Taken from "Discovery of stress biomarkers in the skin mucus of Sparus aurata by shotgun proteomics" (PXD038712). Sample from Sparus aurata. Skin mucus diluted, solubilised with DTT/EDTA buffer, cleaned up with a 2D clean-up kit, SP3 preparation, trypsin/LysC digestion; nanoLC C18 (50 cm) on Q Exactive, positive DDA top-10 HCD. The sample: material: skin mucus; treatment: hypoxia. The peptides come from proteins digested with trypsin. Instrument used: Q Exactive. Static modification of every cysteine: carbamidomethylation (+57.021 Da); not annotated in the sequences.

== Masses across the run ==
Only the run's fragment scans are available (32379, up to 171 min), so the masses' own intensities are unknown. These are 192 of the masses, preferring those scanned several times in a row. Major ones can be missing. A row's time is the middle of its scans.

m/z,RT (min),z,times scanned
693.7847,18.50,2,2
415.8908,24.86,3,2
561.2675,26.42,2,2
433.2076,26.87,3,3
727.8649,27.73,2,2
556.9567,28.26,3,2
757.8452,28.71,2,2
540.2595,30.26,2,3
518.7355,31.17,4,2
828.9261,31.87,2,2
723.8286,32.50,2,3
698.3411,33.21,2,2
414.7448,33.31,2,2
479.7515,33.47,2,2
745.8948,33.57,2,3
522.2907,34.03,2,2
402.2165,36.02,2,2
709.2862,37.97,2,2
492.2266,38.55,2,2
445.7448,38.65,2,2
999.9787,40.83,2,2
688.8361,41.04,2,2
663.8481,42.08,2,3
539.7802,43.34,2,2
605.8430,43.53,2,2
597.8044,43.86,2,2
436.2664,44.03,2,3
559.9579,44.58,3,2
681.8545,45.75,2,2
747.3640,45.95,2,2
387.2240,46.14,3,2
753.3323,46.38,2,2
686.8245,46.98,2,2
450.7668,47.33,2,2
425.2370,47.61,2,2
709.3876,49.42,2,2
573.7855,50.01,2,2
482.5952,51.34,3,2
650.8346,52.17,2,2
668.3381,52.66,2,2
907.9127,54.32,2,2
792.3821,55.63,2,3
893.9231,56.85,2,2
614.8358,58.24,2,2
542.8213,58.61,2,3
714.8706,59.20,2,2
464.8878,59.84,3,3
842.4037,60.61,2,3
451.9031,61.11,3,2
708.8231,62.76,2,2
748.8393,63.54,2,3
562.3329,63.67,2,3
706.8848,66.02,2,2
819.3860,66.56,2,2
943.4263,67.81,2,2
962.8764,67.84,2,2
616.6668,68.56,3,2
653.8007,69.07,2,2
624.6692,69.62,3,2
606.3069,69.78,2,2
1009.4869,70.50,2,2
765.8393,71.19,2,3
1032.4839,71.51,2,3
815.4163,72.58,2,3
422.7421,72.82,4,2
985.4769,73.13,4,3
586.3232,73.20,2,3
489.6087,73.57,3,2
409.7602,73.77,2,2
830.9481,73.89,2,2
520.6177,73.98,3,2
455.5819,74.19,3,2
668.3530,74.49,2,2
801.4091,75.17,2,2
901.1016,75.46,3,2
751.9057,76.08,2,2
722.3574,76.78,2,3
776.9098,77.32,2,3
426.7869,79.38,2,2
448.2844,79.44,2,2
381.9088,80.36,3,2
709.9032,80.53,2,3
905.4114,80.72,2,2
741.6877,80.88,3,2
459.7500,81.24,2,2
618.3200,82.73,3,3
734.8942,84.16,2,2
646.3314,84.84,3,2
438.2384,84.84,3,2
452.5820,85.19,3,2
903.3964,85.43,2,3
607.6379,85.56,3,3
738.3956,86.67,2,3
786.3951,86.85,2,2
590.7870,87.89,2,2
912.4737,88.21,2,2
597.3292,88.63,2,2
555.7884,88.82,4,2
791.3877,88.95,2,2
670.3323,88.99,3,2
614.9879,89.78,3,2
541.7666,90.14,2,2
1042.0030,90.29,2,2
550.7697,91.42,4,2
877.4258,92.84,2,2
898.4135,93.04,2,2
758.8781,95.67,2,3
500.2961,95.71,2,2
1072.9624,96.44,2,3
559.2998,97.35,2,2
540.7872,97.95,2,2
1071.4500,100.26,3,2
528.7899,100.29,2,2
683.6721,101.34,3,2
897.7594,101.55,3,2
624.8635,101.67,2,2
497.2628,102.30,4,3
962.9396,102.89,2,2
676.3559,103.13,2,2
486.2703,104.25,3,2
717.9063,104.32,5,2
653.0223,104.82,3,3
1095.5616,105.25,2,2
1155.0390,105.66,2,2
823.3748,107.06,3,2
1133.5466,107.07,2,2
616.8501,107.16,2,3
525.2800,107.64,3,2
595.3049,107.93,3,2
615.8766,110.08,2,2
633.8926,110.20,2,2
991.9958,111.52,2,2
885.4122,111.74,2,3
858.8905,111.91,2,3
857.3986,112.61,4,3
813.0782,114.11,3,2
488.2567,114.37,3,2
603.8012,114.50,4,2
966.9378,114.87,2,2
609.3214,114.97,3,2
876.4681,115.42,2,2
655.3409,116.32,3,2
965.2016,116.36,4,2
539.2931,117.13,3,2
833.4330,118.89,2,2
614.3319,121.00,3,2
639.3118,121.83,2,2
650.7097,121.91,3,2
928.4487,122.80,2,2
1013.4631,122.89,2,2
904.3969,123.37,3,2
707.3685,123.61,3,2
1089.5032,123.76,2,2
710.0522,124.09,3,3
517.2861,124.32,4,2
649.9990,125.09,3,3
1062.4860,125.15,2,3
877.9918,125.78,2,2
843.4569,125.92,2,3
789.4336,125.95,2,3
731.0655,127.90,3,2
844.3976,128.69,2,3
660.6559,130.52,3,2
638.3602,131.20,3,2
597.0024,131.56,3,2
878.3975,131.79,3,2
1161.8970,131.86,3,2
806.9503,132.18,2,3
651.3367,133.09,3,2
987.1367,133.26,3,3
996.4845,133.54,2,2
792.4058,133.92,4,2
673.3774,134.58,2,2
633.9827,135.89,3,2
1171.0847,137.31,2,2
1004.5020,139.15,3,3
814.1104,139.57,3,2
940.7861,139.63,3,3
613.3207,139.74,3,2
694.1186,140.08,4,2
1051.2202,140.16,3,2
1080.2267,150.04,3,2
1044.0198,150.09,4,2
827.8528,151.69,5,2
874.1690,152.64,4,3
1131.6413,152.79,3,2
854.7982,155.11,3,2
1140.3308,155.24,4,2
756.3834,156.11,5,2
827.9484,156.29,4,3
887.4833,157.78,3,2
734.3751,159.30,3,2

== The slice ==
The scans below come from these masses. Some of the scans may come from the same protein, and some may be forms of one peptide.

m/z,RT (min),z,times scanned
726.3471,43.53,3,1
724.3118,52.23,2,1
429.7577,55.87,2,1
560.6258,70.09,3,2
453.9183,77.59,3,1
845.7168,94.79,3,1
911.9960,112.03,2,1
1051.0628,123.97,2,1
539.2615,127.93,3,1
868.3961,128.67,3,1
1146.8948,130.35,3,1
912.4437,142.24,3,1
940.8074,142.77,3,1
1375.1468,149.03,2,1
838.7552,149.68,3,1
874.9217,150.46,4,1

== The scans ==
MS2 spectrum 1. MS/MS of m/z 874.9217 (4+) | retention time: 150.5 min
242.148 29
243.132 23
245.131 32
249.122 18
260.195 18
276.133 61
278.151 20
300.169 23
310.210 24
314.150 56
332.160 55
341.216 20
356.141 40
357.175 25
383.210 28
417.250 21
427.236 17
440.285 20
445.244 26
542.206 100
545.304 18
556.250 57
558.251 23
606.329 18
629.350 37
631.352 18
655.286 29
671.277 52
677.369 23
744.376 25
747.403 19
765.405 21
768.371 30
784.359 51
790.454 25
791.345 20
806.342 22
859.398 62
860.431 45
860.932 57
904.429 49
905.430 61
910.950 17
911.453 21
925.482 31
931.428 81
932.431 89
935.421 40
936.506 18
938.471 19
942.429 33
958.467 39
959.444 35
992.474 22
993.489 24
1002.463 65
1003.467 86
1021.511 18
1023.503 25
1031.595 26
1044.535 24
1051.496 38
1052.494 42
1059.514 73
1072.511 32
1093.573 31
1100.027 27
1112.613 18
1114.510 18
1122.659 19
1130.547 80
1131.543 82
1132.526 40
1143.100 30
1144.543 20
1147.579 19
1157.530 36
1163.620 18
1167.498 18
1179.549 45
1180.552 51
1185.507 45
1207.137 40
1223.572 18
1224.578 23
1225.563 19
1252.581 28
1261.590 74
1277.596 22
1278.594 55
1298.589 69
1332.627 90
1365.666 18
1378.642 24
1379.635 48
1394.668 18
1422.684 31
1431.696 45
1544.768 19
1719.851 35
Sequences that fit:
- DLQADGSHPTYIPEEADILVAMATVDDFVAHR (90%)
Peak labels:
- 356.141: int PEE
- 357.175: b3+
- 383.210: y3+
- 542.206: int PEEAD
- 629.350: y5+
- 655.286: int PEEADI
- 744.376: y6+
- 806.342: b8-H2O+
- 859.398: y7+
- 958.467: y8+
- 1051.496: y19++
- 1059.514: y9+
- 1100.027: y20++
- 1130.547: y10+
- 1131.543: y10+ 13C
- 1147.579: y21-H2O++
- 1167.498: b11-H2O+
- 1185.507: b11+
- 1261.590: y11+
- 1298.589: b12+
- 1332.627: y12+
- 1431.696: y13+
- 1544.768: y14+

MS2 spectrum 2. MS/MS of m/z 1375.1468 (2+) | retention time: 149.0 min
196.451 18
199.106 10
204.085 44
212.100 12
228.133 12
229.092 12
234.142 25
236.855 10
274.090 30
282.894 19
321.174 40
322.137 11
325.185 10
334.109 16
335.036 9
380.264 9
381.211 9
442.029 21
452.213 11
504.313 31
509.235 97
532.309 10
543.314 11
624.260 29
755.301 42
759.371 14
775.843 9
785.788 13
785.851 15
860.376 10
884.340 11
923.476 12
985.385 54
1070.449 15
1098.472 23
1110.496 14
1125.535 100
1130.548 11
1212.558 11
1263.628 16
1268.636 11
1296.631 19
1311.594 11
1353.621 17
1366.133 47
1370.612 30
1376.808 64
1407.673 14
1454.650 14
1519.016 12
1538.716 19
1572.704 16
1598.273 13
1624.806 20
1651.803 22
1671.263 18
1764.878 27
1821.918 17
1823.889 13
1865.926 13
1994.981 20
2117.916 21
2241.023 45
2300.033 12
Sequences that fit:
- GGNVGDGGGAADRVINQILTEMDGMSSK (99%)
Peak labels:
- 228.133: int IN
- 229.092: b3+
- 234.142: y2+
- 321.174: y3+
- 452.213: y4+
- 509.235: y5+
- 624.260: y6+
- 755.301: y7+
- 884.340: y8+
- 985.385: y9+
- 1098.472: y10+
- 1125.535: y22++
- 1296.631: b15+
- 1366.133: prec-H2O++
- 1538.716: b17+
- 1651.803: b18+
- 1764.878: b19+
- 1821.918: y16+
- 1865.926: b20+
- 1994.981: b21+
- 2241.023: b23+

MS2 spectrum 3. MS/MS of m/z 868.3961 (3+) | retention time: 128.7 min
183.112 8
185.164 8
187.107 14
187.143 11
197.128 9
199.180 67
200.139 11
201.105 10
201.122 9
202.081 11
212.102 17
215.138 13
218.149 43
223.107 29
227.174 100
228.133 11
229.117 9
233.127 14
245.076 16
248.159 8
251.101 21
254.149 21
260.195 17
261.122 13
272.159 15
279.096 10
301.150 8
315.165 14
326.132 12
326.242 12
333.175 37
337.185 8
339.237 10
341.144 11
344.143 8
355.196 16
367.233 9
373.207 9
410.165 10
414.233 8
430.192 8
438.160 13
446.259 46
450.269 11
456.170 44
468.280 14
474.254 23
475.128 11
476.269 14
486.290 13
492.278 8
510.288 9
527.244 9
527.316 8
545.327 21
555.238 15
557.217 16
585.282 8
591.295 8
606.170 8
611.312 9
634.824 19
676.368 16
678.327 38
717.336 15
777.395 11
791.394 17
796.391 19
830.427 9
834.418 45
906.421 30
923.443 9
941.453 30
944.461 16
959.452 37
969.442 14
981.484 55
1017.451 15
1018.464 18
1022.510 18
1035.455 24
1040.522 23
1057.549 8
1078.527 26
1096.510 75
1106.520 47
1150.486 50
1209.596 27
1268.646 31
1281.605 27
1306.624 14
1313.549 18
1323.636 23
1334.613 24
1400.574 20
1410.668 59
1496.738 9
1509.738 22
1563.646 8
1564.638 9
Sequences that fit:
- LGTITPDGADVYSYDEDDMVLDAK (98%)
Peak labels:
- 200.139: y2-H2O+
- 201.122: y2-NH3+
- 218.149: y2+
- 254.149: b3-H2O+
- 272.159: b3+
- 315.165: y3-H2O+
- 333.175: y3+
- 341.144: int PDGA
- 367.233: b4-H2O+
- 373.207: int GTIT
- 446.259: y4+
- 456.170: int PDGAD
- 468.280: b5-H2O+
- 475.128: int DEDD
- 486.290: b5+
- 527.316: y5-H2O+
- 545.327: y5+
- 555.238: int PDGADV
- 676.368: y6+
- 791.394: y7+
- 906.421: y8+
- 923.443: b10-H2O+
- 941.453: b10+
- 1017.451: y9-H2O+
- 1018.464: y9-H2O+ 13C
- 1022.510: b11-H2O+
- 1035.455: y9+
- 1040.522: b11+
- 1150.486: y10+
- 1313.549: y11+
- 1400.574: y12+
- 1563.646: y13+
- 1564.638: y13+ 13C

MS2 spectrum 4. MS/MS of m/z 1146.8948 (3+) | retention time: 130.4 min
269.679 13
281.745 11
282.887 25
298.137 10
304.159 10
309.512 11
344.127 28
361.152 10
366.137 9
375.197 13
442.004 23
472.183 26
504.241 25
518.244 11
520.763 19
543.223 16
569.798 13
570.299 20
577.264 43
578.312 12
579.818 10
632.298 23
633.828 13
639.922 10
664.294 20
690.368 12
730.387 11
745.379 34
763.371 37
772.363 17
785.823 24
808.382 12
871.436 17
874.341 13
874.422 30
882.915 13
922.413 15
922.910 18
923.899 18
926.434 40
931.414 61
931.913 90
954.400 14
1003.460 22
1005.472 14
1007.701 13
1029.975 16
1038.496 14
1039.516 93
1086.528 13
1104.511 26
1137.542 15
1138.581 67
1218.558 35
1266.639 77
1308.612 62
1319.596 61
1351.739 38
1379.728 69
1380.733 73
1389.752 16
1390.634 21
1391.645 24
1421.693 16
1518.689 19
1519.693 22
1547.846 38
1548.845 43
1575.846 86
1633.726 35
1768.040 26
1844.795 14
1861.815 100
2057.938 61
Sequences that fit:
- YTQRVDYIVQLPVPMDQATNTEELQEAER as its M+2 isotope (99%)
Peak labels:
- 304.159: y2+
- 344.127: int PMD
- 375.197: y3+
- 472.183: int PMDQ
- 504.241: y4+
- 543.223: int PMDQA
- 569.798: b9++
- 570.299: b9++ 13C
- 632.298: y5+
- 633.828: b10++
- 690.368: b11++
- 730.387: b12-NH3++
- 745.379: y6+
- 763.371: b6+
- 874.422: y7+
- 922.413: y16-H2O++
- 922.910: y16-NH3++
- 926.434: b7+
- 931.414: y16++
- 931.913: y16++ 13C
- 1003.460: y8+
- 1039.516: b8+
- 1104.511: y9+
- 1138.581: b9+
- 1218.558: y10+
- 1266.639: b10+
- 1319.596: y11+
- 1351.739: a11+
- 1379.728: b11+
- 1380.733: b11+ 13C
- 1390.634: y12+
- 1391.645: y12+ 13C
- 1518.689: y13+
- 1519.693: y13+ 13C
- 1547.846: a13+
- 1548.845: a13+ 13C
- 1575.846: b13+
- 1633.726: y14+
- 1844.795: y16-NH3+
- 1861.815: y16+
- 2057.938: y18+

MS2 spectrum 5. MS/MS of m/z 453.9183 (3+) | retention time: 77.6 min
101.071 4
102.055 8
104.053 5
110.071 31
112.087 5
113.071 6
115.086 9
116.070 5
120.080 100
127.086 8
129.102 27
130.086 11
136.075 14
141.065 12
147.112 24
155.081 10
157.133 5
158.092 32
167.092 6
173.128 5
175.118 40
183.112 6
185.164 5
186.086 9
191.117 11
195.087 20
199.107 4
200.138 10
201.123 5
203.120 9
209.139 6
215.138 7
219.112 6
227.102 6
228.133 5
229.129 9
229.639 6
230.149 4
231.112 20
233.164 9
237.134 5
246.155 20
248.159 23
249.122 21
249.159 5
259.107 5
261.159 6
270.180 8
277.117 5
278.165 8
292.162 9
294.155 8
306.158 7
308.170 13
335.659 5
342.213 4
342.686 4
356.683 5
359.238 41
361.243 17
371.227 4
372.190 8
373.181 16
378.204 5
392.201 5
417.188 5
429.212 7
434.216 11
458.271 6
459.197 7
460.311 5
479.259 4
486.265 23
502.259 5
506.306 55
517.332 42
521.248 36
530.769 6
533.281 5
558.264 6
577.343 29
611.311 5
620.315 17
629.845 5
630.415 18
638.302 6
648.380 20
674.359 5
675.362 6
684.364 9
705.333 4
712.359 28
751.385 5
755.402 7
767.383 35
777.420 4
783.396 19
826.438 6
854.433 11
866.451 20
Sequences that fit:
- TDRLPEAAFLAR (99%)
Peak labels:
- 102.055: immonium E
- 112.087: immonium R-NH3
- 120.080: immonium F
- 158.092: y1-NH3+
- 175.118: y1+
- 229.129: y2-NH3+
- 246.155: y2+
- 292.162: b5++
- 342.213: y3-NH3+
- 356.683: b6++
- 359.238: y3+
- 373.181: b3+
- 392.201: b7++
- 458.271: a4+
- 486.265: b4+
- 506.306: y4+
- 577.343: y5+
- 629.845: y11++
- 648.380: y6+
- 684.364: a6+
- 712.359: b6+
- 755.402: a7+
- 777.420: y7+
- 783.396: b7+
- 826.438: a8+
- 854.433: b8+
Looks chimeric with: NALGHVFVSQMR [z=3] - b2+ 186.086, y2+ 306.158, y3+ 434.216, y4+ 521.248, y5+ 620.315, y6+ 767.383, y7+ 866.451

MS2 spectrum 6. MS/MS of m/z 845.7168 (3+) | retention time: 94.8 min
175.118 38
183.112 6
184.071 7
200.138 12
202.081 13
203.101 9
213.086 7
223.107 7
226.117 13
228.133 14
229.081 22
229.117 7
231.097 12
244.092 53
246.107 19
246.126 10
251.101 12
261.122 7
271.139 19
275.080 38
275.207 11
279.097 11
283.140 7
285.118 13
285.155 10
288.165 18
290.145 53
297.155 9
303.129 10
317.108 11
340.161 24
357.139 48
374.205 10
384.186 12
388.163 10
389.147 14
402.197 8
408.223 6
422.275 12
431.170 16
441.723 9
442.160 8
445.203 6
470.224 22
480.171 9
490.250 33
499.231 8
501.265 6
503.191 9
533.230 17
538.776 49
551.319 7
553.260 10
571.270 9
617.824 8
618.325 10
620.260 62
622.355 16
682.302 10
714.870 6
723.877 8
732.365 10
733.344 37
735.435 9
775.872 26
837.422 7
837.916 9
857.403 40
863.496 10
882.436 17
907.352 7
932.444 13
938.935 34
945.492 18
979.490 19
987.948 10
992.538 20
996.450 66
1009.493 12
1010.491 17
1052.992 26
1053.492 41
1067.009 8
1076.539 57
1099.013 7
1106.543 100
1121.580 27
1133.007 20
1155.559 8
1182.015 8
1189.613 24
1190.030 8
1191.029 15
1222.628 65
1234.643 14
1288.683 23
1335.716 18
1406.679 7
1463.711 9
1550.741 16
Sequences that fit:
- GVNCIDYYSGGDKPYLISGADDR (99%)
Peak labels:
- 175.118: y1+
- 184.071: int SGG-H2O
- 202.081: int SGG
- 244.092: int GAD
- 271.139: b3+
- 290.145: y2+
- 317.108: int SGGD
- 374.205: int PYL
- 388.163: int NCI
- 389.147: int CID
- 431.170: b4+
- 442.160: int DYY
- 503.191: int NCID
- 533.230: y5+
- 617.824: y11++
- 618.325: y11++ 13C
- 620.260: y6+
- 732.365: y14++
- 733.344: y7+
- 775.872: y15++
- 857.403: y16++
- 938.935: y17++
- 996.450: y18++
- 1009.493: y9+
- 1052.992: y19++
- 1053.492: y19++ 13C
- 1106.543: y10+
- 1133.007: y20++
- 1190.030: y21++
- 1234.643: y11+
- 1406.679: y13+
- 1463.711: y14+
- 1550.741: y15+
Looks chimeric with: GLNIGPDTEGTAGFEPPPEQQQPR [z=3] - b3+ 285.155, y7+ 882.436, y8+ 979.490, y9+ 1076.539

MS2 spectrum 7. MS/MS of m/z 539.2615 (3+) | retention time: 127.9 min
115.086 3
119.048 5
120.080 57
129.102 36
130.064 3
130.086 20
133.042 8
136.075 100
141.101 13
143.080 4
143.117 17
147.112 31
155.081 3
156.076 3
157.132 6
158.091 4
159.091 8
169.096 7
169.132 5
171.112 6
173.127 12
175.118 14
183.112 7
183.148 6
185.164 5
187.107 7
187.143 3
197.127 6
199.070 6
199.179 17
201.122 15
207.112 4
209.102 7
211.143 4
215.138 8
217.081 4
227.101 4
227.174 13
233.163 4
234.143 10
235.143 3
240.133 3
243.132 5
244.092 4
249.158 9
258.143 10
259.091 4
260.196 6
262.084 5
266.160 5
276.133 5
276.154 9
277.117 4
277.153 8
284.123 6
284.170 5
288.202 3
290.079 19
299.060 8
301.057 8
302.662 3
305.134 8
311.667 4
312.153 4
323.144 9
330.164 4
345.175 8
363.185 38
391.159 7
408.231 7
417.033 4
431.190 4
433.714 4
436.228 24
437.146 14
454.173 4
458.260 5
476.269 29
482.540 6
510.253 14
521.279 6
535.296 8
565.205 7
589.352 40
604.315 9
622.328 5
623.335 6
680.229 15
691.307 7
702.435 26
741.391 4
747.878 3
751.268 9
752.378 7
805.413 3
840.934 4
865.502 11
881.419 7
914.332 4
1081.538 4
Sequences that fit:
- CEFQDAYLLLSEK (99%)
Peak labels:
- 120.080: immonium F
- 129.102: y1-H2O+
- 130.086: y1-NH3+
- 133.042: a1+
- 136.075: immonium Y
- 147.112: y1+
- 173.127: int LS-CO
- 183.112: int LS-H2O
- 199.070: int SE-H2O
- 199.179: int LL-CO
- 201.122: int LS
- 217.081: int SE
- 227.174: int LL
- 244.092: int QD
- 249.158: int YL-CO
- 258.143: y2-H2O+
- 262.084: a2+
- 276.133: int FQ
- 276.154: y2+
- 277.117: int EF
- 277.153: int YL
- 290.079: b2+
- 312.153: int LSE-H2O
- 330.164: int LSE
- 345.175: y3-H2O+
- 363.185: y3+
- 391.159: int FQD
- 437.146: b3+
- 458.260: y4-H2O+
- 476.269: y4+
- 565.205: b4+
- 589.352: y5+
- 680.229: b5+
- 702.435: y6+
- 751.268: b6+
- 865.502: y7+
- 914.332: b7+

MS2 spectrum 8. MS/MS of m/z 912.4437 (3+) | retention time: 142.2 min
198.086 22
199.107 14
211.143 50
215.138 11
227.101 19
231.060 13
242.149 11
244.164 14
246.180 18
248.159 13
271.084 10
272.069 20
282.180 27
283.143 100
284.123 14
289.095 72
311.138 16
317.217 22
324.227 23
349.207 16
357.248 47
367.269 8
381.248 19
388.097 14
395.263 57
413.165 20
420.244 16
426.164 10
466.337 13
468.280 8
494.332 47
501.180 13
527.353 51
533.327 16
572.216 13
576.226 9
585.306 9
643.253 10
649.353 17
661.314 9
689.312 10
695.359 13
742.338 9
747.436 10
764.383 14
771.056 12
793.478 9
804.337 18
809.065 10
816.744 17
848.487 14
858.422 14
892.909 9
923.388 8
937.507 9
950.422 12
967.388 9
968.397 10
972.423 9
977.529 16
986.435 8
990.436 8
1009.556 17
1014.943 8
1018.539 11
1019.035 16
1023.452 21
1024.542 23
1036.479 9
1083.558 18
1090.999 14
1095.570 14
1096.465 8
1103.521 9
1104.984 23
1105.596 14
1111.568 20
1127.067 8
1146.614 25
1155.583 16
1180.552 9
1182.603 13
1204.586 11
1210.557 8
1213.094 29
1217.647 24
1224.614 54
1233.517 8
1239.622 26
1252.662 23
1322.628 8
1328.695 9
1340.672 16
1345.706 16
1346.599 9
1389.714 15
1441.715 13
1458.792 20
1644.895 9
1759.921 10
Sequences that fit:
- YFDGSGGNNHALLHFQETGYPLAVK (99%)
Peak labels:
- 246.180: y2+
- 282.180: int PLA
- 283.143: a2+
- 311.138: b2+
- 317.217: y3+
- 381.248: int PLAV
- 426.164: b3+
- 527.353: y5+
- 695.359: y12++
- 742.338: b14++
- 747.436: y7+
- 809.065: y23+++
- 848.487: y8+
- 977.529: y9+
- 986.435: b18-NH3++
- 1014.943: b19-NH3++
- 1023.452: b19++
- 1083.558: y20++
- 1096.465: b20-NH3++
- 1104.984: b20++
- 1105.596: y10+
- 1127.067: y21++
- 1155.583: y22++
- 1204.586: y23-NH3++
- 1213.094: y23++
- 1233.517: b12+
- 1252.662: y11+
- 1346.599: b13+
- 1389.714: y12+

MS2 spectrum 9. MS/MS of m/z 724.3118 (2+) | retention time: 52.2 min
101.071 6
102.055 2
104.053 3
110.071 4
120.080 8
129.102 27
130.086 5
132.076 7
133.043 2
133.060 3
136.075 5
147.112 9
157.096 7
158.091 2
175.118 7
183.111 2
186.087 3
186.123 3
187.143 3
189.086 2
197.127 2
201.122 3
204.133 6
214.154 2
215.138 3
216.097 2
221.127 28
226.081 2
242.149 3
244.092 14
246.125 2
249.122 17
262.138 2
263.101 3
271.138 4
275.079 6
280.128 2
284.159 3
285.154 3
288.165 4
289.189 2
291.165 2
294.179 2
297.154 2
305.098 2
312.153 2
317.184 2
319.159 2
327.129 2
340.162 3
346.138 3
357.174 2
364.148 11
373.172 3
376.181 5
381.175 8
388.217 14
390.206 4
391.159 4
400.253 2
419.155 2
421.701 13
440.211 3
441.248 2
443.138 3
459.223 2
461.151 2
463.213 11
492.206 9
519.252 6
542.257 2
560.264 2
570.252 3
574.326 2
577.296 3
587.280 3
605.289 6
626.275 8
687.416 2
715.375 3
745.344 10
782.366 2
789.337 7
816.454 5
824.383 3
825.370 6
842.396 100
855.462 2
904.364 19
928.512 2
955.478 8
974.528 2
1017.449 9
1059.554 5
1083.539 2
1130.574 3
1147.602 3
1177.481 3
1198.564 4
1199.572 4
Against scan 6, the neutral mass is about 1087.52 Da lighter. Recurring here: scan 6's b3+. Shifted by that mass: scan 6's y13+ to 319.159 (y3+ here), y15+ to 463.213 (y5+ here).
Sequences that fit:
- GVNCIDYYSGGDK (99%)
Peak labels:
- 129.102: a2+
- 130.086: y1-NH3+
- 133.043: immonium C(cam)
- 136.075: immonium Y
- 147.112: y1+
- 157.096: b2+
- 262.138: y2+
- 271.138: b3+
- 319.159: y3+
- 376.181: y4+
- 463.213: y5+
- 626.275: y6+
- 789.337: y7+
- 904.364: y8+
- 1017.449: y9+
- 1177.481: y10+

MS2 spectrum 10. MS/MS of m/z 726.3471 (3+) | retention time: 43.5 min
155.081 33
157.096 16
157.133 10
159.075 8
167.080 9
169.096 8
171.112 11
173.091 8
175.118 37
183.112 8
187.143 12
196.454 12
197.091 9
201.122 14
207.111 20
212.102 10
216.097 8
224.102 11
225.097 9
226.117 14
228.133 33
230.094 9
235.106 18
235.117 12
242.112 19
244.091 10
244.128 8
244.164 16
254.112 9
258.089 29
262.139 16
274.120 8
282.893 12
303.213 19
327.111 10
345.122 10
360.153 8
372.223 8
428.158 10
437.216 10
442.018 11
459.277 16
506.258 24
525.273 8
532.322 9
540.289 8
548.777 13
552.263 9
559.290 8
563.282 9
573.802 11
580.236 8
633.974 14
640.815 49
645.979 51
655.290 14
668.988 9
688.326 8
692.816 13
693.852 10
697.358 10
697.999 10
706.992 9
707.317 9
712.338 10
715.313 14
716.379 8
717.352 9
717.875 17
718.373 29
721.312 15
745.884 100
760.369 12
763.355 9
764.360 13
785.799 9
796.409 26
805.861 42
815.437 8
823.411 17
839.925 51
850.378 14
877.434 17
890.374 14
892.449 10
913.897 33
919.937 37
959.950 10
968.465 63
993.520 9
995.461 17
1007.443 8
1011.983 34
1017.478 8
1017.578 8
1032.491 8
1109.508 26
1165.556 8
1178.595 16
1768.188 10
Sequences that fit:
- GPSPCSTPLPSPSGPPSDQRR (90%)
Peak labels:
- 155.081: b2+
- 175.118: y1+
- 224.102: b3-H2O+
- 242.112: b3+
- 327.111: int SPC-H2O
- 345.122: int SPC
- 459.277: y3+
- 548.777: y10++
- 640.815: y12++
- 645.979: y18+++
- 697.358: y13++
- 745.884: y14++
- 796.409: y15++
- 839.925: y16++
- 919.937: y17++
- 959.950: y18-NH3++
- 968.465: y18++
- 1011.983: y19++
- 1165.556: y11-H2O+

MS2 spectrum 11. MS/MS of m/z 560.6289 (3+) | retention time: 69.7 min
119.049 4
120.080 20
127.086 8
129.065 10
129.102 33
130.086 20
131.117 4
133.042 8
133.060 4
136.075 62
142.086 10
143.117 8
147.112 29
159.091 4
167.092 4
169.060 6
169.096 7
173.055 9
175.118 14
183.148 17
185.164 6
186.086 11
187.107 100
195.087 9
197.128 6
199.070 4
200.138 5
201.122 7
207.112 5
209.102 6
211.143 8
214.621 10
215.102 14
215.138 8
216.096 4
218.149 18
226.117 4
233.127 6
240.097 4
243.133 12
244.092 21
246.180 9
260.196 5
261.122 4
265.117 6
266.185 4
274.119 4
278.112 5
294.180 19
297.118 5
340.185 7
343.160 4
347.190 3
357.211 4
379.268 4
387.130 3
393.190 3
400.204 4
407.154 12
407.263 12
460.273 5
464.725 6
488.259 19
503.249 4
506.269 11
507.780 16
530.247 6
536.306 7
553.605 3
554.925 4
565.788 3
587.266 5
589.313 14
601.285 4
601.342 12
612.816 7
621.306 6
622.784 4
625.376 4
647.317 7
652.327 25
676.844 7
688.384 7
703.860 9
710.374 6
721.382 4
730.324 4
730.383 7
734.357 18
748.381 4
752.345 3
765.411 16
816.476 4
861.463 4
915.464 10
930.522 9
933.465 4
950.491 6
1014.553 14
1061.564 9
Sequences that fit:
- GHPPVIEGQLYNEVK (99%)
Peak labels:
- 129.102: y1-H2O+
- 130.086: y1-NH3+
- 136.075: immonium Y
- 147.112: y1+
- 167.092: a2+
- 195.087: b2+
- 246.180: y2+
- 294.180: int PPV
- 343.160: int NEV
- 357.211: y3-H2O+
- 407.154: int YNE
- 407.263: int PPVI
- 488.259: b5+
- 506.269: b10-NH3++
- 536.306: int PPVIE
- 601.342: b6+
- 652.327: y5+
- 730.383: b7+
- 748.381: y6-NH3+
- 765.411: y6+
- 915.464: b9+
- 933.465: y8-NH3+
- 950.491: y8+

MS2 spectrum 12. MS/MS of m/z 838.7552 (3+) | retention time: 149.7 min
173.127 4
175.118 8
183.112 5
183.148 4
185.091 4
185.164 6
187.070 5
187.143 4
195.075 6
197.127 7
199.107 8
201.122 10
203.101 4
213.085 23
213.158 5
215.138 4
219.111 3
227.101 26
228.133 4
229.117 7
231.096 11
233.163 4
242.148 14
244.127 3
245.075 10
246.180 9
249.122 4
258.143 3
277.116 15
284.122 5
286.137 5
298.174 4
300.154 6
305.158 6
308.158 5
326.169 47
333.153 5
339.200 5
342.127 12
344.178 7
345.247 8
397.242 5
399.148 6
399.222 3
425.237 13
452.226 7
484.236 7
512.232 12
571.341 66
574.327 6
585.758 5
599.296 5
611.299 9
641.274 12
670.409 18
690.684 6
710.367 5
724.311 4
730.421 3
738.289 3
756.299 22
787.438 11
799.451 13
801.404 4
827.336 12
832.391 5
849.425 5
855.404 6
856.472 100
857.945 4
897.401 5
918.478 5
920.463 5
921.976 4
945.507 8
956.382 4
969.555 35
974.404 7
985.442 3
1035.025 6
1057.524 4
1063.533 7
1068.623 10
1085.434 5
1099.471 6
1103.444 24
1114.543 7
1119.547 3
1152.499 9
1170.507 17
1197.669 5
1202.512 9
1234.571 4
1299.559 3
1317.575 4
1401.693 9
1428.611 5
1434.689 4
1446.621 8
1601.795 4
Sequences that fit:
- ETIPEDGIEDAFEVLGEVPEVVK (99%)
Peak labels:
- 173.127: y3++
- 185.164: int VL-CO
- 187.070: int DA
- 187.143: int TI-CO
- 197.127: int VP
- 199.107: int PE-CO
- 201.122: int EV-CO
- 203.101: a2+
- 213.085: b2-H2O+
- 213.158: int VL
- 215.138: int TI
- 219.111: int AF
- 227.101: int PE
- 229.117: int EV
- 231.096: b2+
- 245.075: int ED
- 246.180: y2+
- 249.122: int FE-CO
- 277.116: int FE
- 286.137: int DGI
- 300.154: int GIE
- 326.169: b3-H2O+
- 342.127: int PED
- 344.178: b3+
- 345.247: y3+
- 399.148: int PEDG
- 399.222: int EVLG
- 425.237: int VPEV
- 512.232: int PEDGI
- 571.341: y5+
- 641.274: int PEDGIE
- 670.409: y6+
- 724.311: b7-H2O+
- 799.451: y7+
- 855.404: b8+
- 856.472: y8+
- 969.555: y9+
- 1068.623: y10+
- 1099.471: b10+
- 1152.499: b11-H2O+
- 1170.507: b11+
- 1197.669: y11+
- 1299.559: b12-H2O+
- 1317.575: b12+
- 1428.611: b13-H2O+
- 1446.621: b13+

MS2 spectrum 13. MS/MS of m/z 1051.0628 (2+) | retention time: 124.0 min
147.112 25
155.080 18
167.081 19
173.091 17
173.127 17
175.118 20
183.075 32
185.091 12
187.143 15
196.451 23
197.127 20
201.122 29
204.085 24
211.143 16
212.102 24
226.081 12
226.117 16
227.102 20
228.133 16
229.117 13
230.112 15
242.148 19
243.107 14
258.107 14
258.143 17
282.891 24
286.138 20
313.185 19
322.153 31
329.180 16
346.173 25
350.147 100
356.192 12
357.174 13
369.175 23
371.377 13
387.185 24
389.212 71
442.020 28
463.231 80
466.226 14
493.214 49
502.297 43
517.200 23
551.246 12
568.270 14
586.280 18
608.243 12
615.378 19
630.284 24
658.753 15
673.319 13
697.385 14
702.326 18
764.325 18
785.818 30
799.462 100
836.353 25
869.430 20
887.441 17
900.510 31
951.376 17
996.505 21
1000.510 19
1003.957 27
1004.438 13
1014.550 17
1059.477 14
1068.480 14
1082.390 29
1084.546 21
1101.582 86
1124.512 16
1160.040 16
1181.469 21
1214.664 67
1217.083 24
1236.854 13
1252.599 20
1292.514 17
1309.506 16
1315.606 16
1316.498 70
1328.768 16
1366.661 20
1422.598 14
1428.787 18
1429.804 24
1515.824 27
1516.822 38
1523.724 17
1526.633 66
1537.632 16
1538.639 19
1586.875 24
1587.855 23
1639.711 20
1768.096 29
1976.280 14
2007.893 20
Sequences that fit:
- GDLTQASTLLSNTPSLINQK (99%)
Peak labels:
- 147.112: y1+
- 258.143: a3+
- 286.138: b3+
- 356.192: int INQ
- 369.175: b4-H2O+
- 387.185: b4+
- 389.212: y3+
- 502.297: y4+
- 568.270: b6-H2O+
- 586.280: b6+
- 615.378: y5+
- 799.462: y7+
- 869.430: b9-H2O+
- 887.441: b9+
- 900.510: y8+
- 1014.550: y9+
- 1101.582: y10+
- 1214.664: y11+
- 1428.787: y13+
- 1515.824: y14+
- 1516.822: y14+ 13C
- 1586.875: y15+

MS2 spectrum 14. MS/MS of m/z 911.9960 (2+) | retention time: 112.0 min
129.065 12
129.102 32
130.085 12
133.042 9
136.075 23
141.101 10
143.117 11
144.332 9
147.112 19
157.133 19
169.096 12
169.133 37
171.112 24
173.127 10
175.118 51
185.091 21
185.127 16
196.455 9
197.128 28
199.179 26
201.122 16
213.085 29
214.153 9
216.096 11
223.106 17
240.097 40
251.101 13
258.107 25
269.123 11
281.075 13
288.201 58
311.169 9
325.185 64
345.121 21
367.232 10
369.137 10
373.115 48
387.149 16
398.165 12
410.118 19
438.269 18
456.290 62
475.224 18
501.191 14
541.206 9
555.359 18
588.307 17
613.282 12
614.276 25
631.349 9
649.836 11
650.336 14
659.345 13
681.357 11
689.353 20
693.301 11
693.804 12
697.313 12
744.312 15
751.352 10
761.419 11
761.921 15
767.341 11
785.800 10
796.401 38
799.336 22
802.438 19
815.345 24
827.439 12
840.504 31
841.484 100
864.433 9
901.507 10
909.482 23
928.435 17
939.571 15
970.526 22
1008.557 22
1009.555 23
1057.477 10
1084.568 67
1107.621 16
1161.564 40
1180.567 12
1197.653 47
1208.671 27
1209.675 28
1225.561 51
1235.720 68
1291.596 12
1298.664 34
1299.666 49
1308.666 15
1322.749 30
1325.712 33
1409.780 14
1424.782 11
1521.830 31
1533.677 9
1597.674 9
Sequences that fit:
- VAMPVQLNEPLNTLQR (99%)
Peak labels:
- 143.117: a2+
- 171.112: b2+
- 175.118: y1+
- 631.349: y5+
- 761.419: y13++
- 761.921: y13++ 13C
- 841.484: y7+
- 970.526: y8+
- 1084.568: y9+
- 1197.653: y10+
- 1325.712: y11+
- 1424.782: y12+
- 1521.830: y13+

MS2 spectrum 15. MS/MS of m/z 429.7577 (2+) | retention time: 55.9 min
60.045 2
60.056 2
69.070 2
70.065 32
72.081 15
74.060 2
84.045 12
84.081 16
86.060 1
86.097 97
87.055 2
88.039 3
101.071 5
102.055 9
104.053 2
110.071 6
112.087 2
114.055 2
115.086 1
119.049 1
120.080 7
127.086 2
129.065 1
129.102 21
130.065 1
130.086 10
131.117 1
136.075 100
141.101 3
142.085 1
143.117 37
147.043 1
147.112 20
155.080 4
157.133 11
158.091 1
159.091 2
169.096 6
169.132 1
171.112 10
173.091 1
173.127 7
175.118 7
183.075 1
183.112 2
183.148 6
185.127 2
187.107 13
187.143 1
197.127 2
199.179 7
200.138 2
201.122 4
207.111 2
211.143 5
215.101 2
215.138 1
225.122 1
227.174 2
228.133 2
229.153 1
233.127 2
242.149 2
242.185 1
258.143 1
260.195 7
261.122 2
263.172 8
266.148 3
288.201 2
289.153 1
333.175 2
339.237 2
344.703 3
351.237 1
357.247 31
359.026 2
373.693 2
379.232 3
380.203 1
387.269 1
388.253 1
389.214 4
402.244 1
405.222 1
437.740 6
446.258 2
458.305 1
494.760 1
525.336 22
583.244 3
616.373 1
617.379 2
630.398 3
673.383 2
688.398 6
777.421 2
Sequences that fit:
- GLYPAPLK (50%)
- something unlisted (50%)
Peak labels:
- 70.065: immonium P
- 84.081: immonium K-NH3
- 86.097: immonium L/I
- 129.102: y1-H2O+
- 130.086: y1-NH3+
- 136.075: immonium Y
- 141.101: int PA-CO
- 143.117: a2+
- 147.112: y1+
- 169.096: int PA
- 171.112: b2+
- 183.148: int PL-CO
- 211.143: int PL
- 233.127: int YP-CO
- 242.185: y2-H2O+
- 260.195: y2+
- 261.122: int YP
- 263.172: y5++
- 266.148: int PAP
- 339.237: y3-H2O+
- 344.703: y6++
- 357.247: y3+
- 379.232: int PAPL
- 525.336: y5+
- 688.398: y6+

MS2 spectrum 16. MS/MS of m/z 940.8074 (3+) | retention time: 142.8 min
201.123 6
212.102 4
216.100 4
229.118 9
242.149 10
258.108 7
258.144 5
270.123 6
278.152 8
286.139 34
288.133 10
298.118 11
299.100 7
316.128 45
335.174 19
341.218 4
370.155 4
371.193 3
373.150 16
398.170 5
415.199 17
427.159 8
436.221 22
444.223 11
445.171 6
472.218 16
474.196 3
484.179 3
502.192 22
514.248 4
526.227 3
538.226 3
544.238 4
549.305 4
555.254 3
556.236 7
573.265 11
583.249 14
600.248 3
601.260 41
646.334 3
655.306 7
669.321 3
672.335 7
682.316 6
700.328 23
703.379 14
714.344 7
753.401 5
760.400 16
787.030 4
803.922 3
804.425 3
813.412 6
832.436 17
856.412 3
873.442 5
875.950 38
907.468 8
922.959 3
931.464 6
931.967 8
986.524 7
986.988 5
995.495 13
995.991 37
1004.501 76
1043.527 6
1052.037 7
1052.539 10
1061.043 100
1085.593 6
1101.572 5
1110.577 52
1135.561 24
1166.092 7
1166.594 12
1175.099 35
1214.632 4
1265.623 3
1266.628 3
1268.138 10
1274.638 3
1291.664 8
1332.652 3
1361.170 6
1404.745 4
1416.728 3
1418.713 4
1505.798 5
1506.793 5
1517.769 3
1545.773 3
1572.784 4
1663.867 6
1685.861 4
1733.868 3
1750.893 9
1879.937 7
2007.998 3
Sequences that fit:
- VGEWEVIQESGTTLRPMFGPGLTGMK (99%)
Peak labels:
- 201.123: int EV-CO
- 212.102: int GPG
- 229.118: int EV
- 242.149: int IQ
- 258.108: int QE
- 258.144: a3+
- 278.152: y2+
- 286.139: b3+
- 288.133: int EW-CO
- 298.118: int EW-H2O
- 316.128: int EW
- 335.174: y3+
- 341.218: int VIQ
- 371.193: int IQE
- 373.150: int GEW
- 415.199: int WEV
- 427.159: int EWE-H2O
- 436.221: y4+
- 444.223: a4+
- 445.171: int EWE
- 472.218: b4+
- 502.192: int GEWE
- 544.238: int EWEV
- 549.305: y5+
- 573.265: a5+
- 583.249: b5-H2O+
- 601.260: b5+
- 646.334: y12++
- 672.335: a6+
- 682.316: b6-H2O+
- 700.328: b6+
- 703.379: y7+
- 753.401: y14++
- 760.400: y8+
- 803.922: y15++
- 804.425: y15++ 13C
- 813.412: b7+
- 832.436: y16++
- 875.950: y17++
- 907.468: y9+
- 931.464: y18-H2O++
- 931.967: y18-NH3++
- 995.495: y19-H2O++
- 995.991: y19-NH3++
- 1004.501: y19++
- 1052.037: y20-H2O++
- 1052.539: y20-NH3++
- 1061.043: y20++
- 1101.572: y21-H2O++
- 1110.577: y21++
- 1135.561: y11+
- 1166.092: y22-H2O++
- 1166.594: y22-NH3++
- 1175.099: y22++
- 1268.138: y23++
- 1274.638: y12-NH3+
- 1291.664: y12+
- 1332.652: y24++
- 1361.170: y25++
- 1404.745: y13+
- 1505.798: y14+
- 1506.793: y14+ 13C
- 1663.867: y16+
- 1733.868: y17-NH3+
- 1750.893: y17+
- 1879.937: y18+
- 2007.998: y19+

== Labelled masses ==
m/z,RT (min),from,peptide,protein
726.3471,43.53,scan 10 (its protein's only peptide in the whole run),GPSPCSTPLPSPSGPPSDQRR,MTMR10 (rests on one peptide)
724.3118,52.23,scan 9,GVNCIDYYSGGDK,COPB2
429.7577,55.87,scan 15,GLYPAPLK (uncertain),"HADHA, if the peptide is right"
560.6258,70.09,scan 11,GHPPVIEGQLYNEVK,NUDC
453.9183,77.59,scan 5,TDRLPEAAFLAR,COPB2 (or a close relative)
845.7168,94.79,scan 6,GVNCIDYYSGGDKPYLISGADDR,COPB2
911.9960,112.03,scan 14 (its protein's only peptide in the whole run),VAMPVQLNEPLNTLQR,OSBPL3 (rests on one peptide)
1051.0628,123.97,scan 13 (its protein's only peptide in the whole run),GDLTQASTLLSNTPSLINQK,NUDT12 (rests on one peptide)
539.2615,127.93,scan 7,CEFQDAYLLLSEK,HSPD1
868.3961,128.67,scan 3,LGTITPDGADVYSYDEDDMVLDAK,USP5
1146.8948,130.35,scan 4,YTQRVDYIVQLPVPMDQATNTEELQEAER as its M+2 isotope,USP5
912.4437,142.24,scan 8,YFDGSGGNNHALLHFQETGYPLAVK,USP5
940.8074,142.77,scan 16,VGEWEVIQESGTTLRPMFGPGLTGMK,USP5
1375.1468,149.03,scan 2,GGNVGDGGGAADRVINQILTEMDGMSSK,VCP
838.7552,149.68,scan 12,ETIPEDGIEDAFEVLGEVPEVVK,a variant or close relative of COPB2
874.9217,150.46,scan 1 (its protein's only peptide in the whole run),DLQADGSHPTYIPEEADILVAMATVDDFVAHR,Caspase-8-like (A0A671WWF6) (rests on one peptide)

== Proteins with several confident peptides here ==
- Scans 3, 4, 8 and 16: 4 peptides of Ubiquitin carboxyl-terminal hydrolase (USP5, A0A671YFJ7). These scans cover residues 220-268, 301-326 and 476-504 of its 847 residues.
- Scans 5, 6, 9 and 12: 4 peptides of Coatomer subunit beta' (COPB2, A0A671Z3D3) or of its close relatives.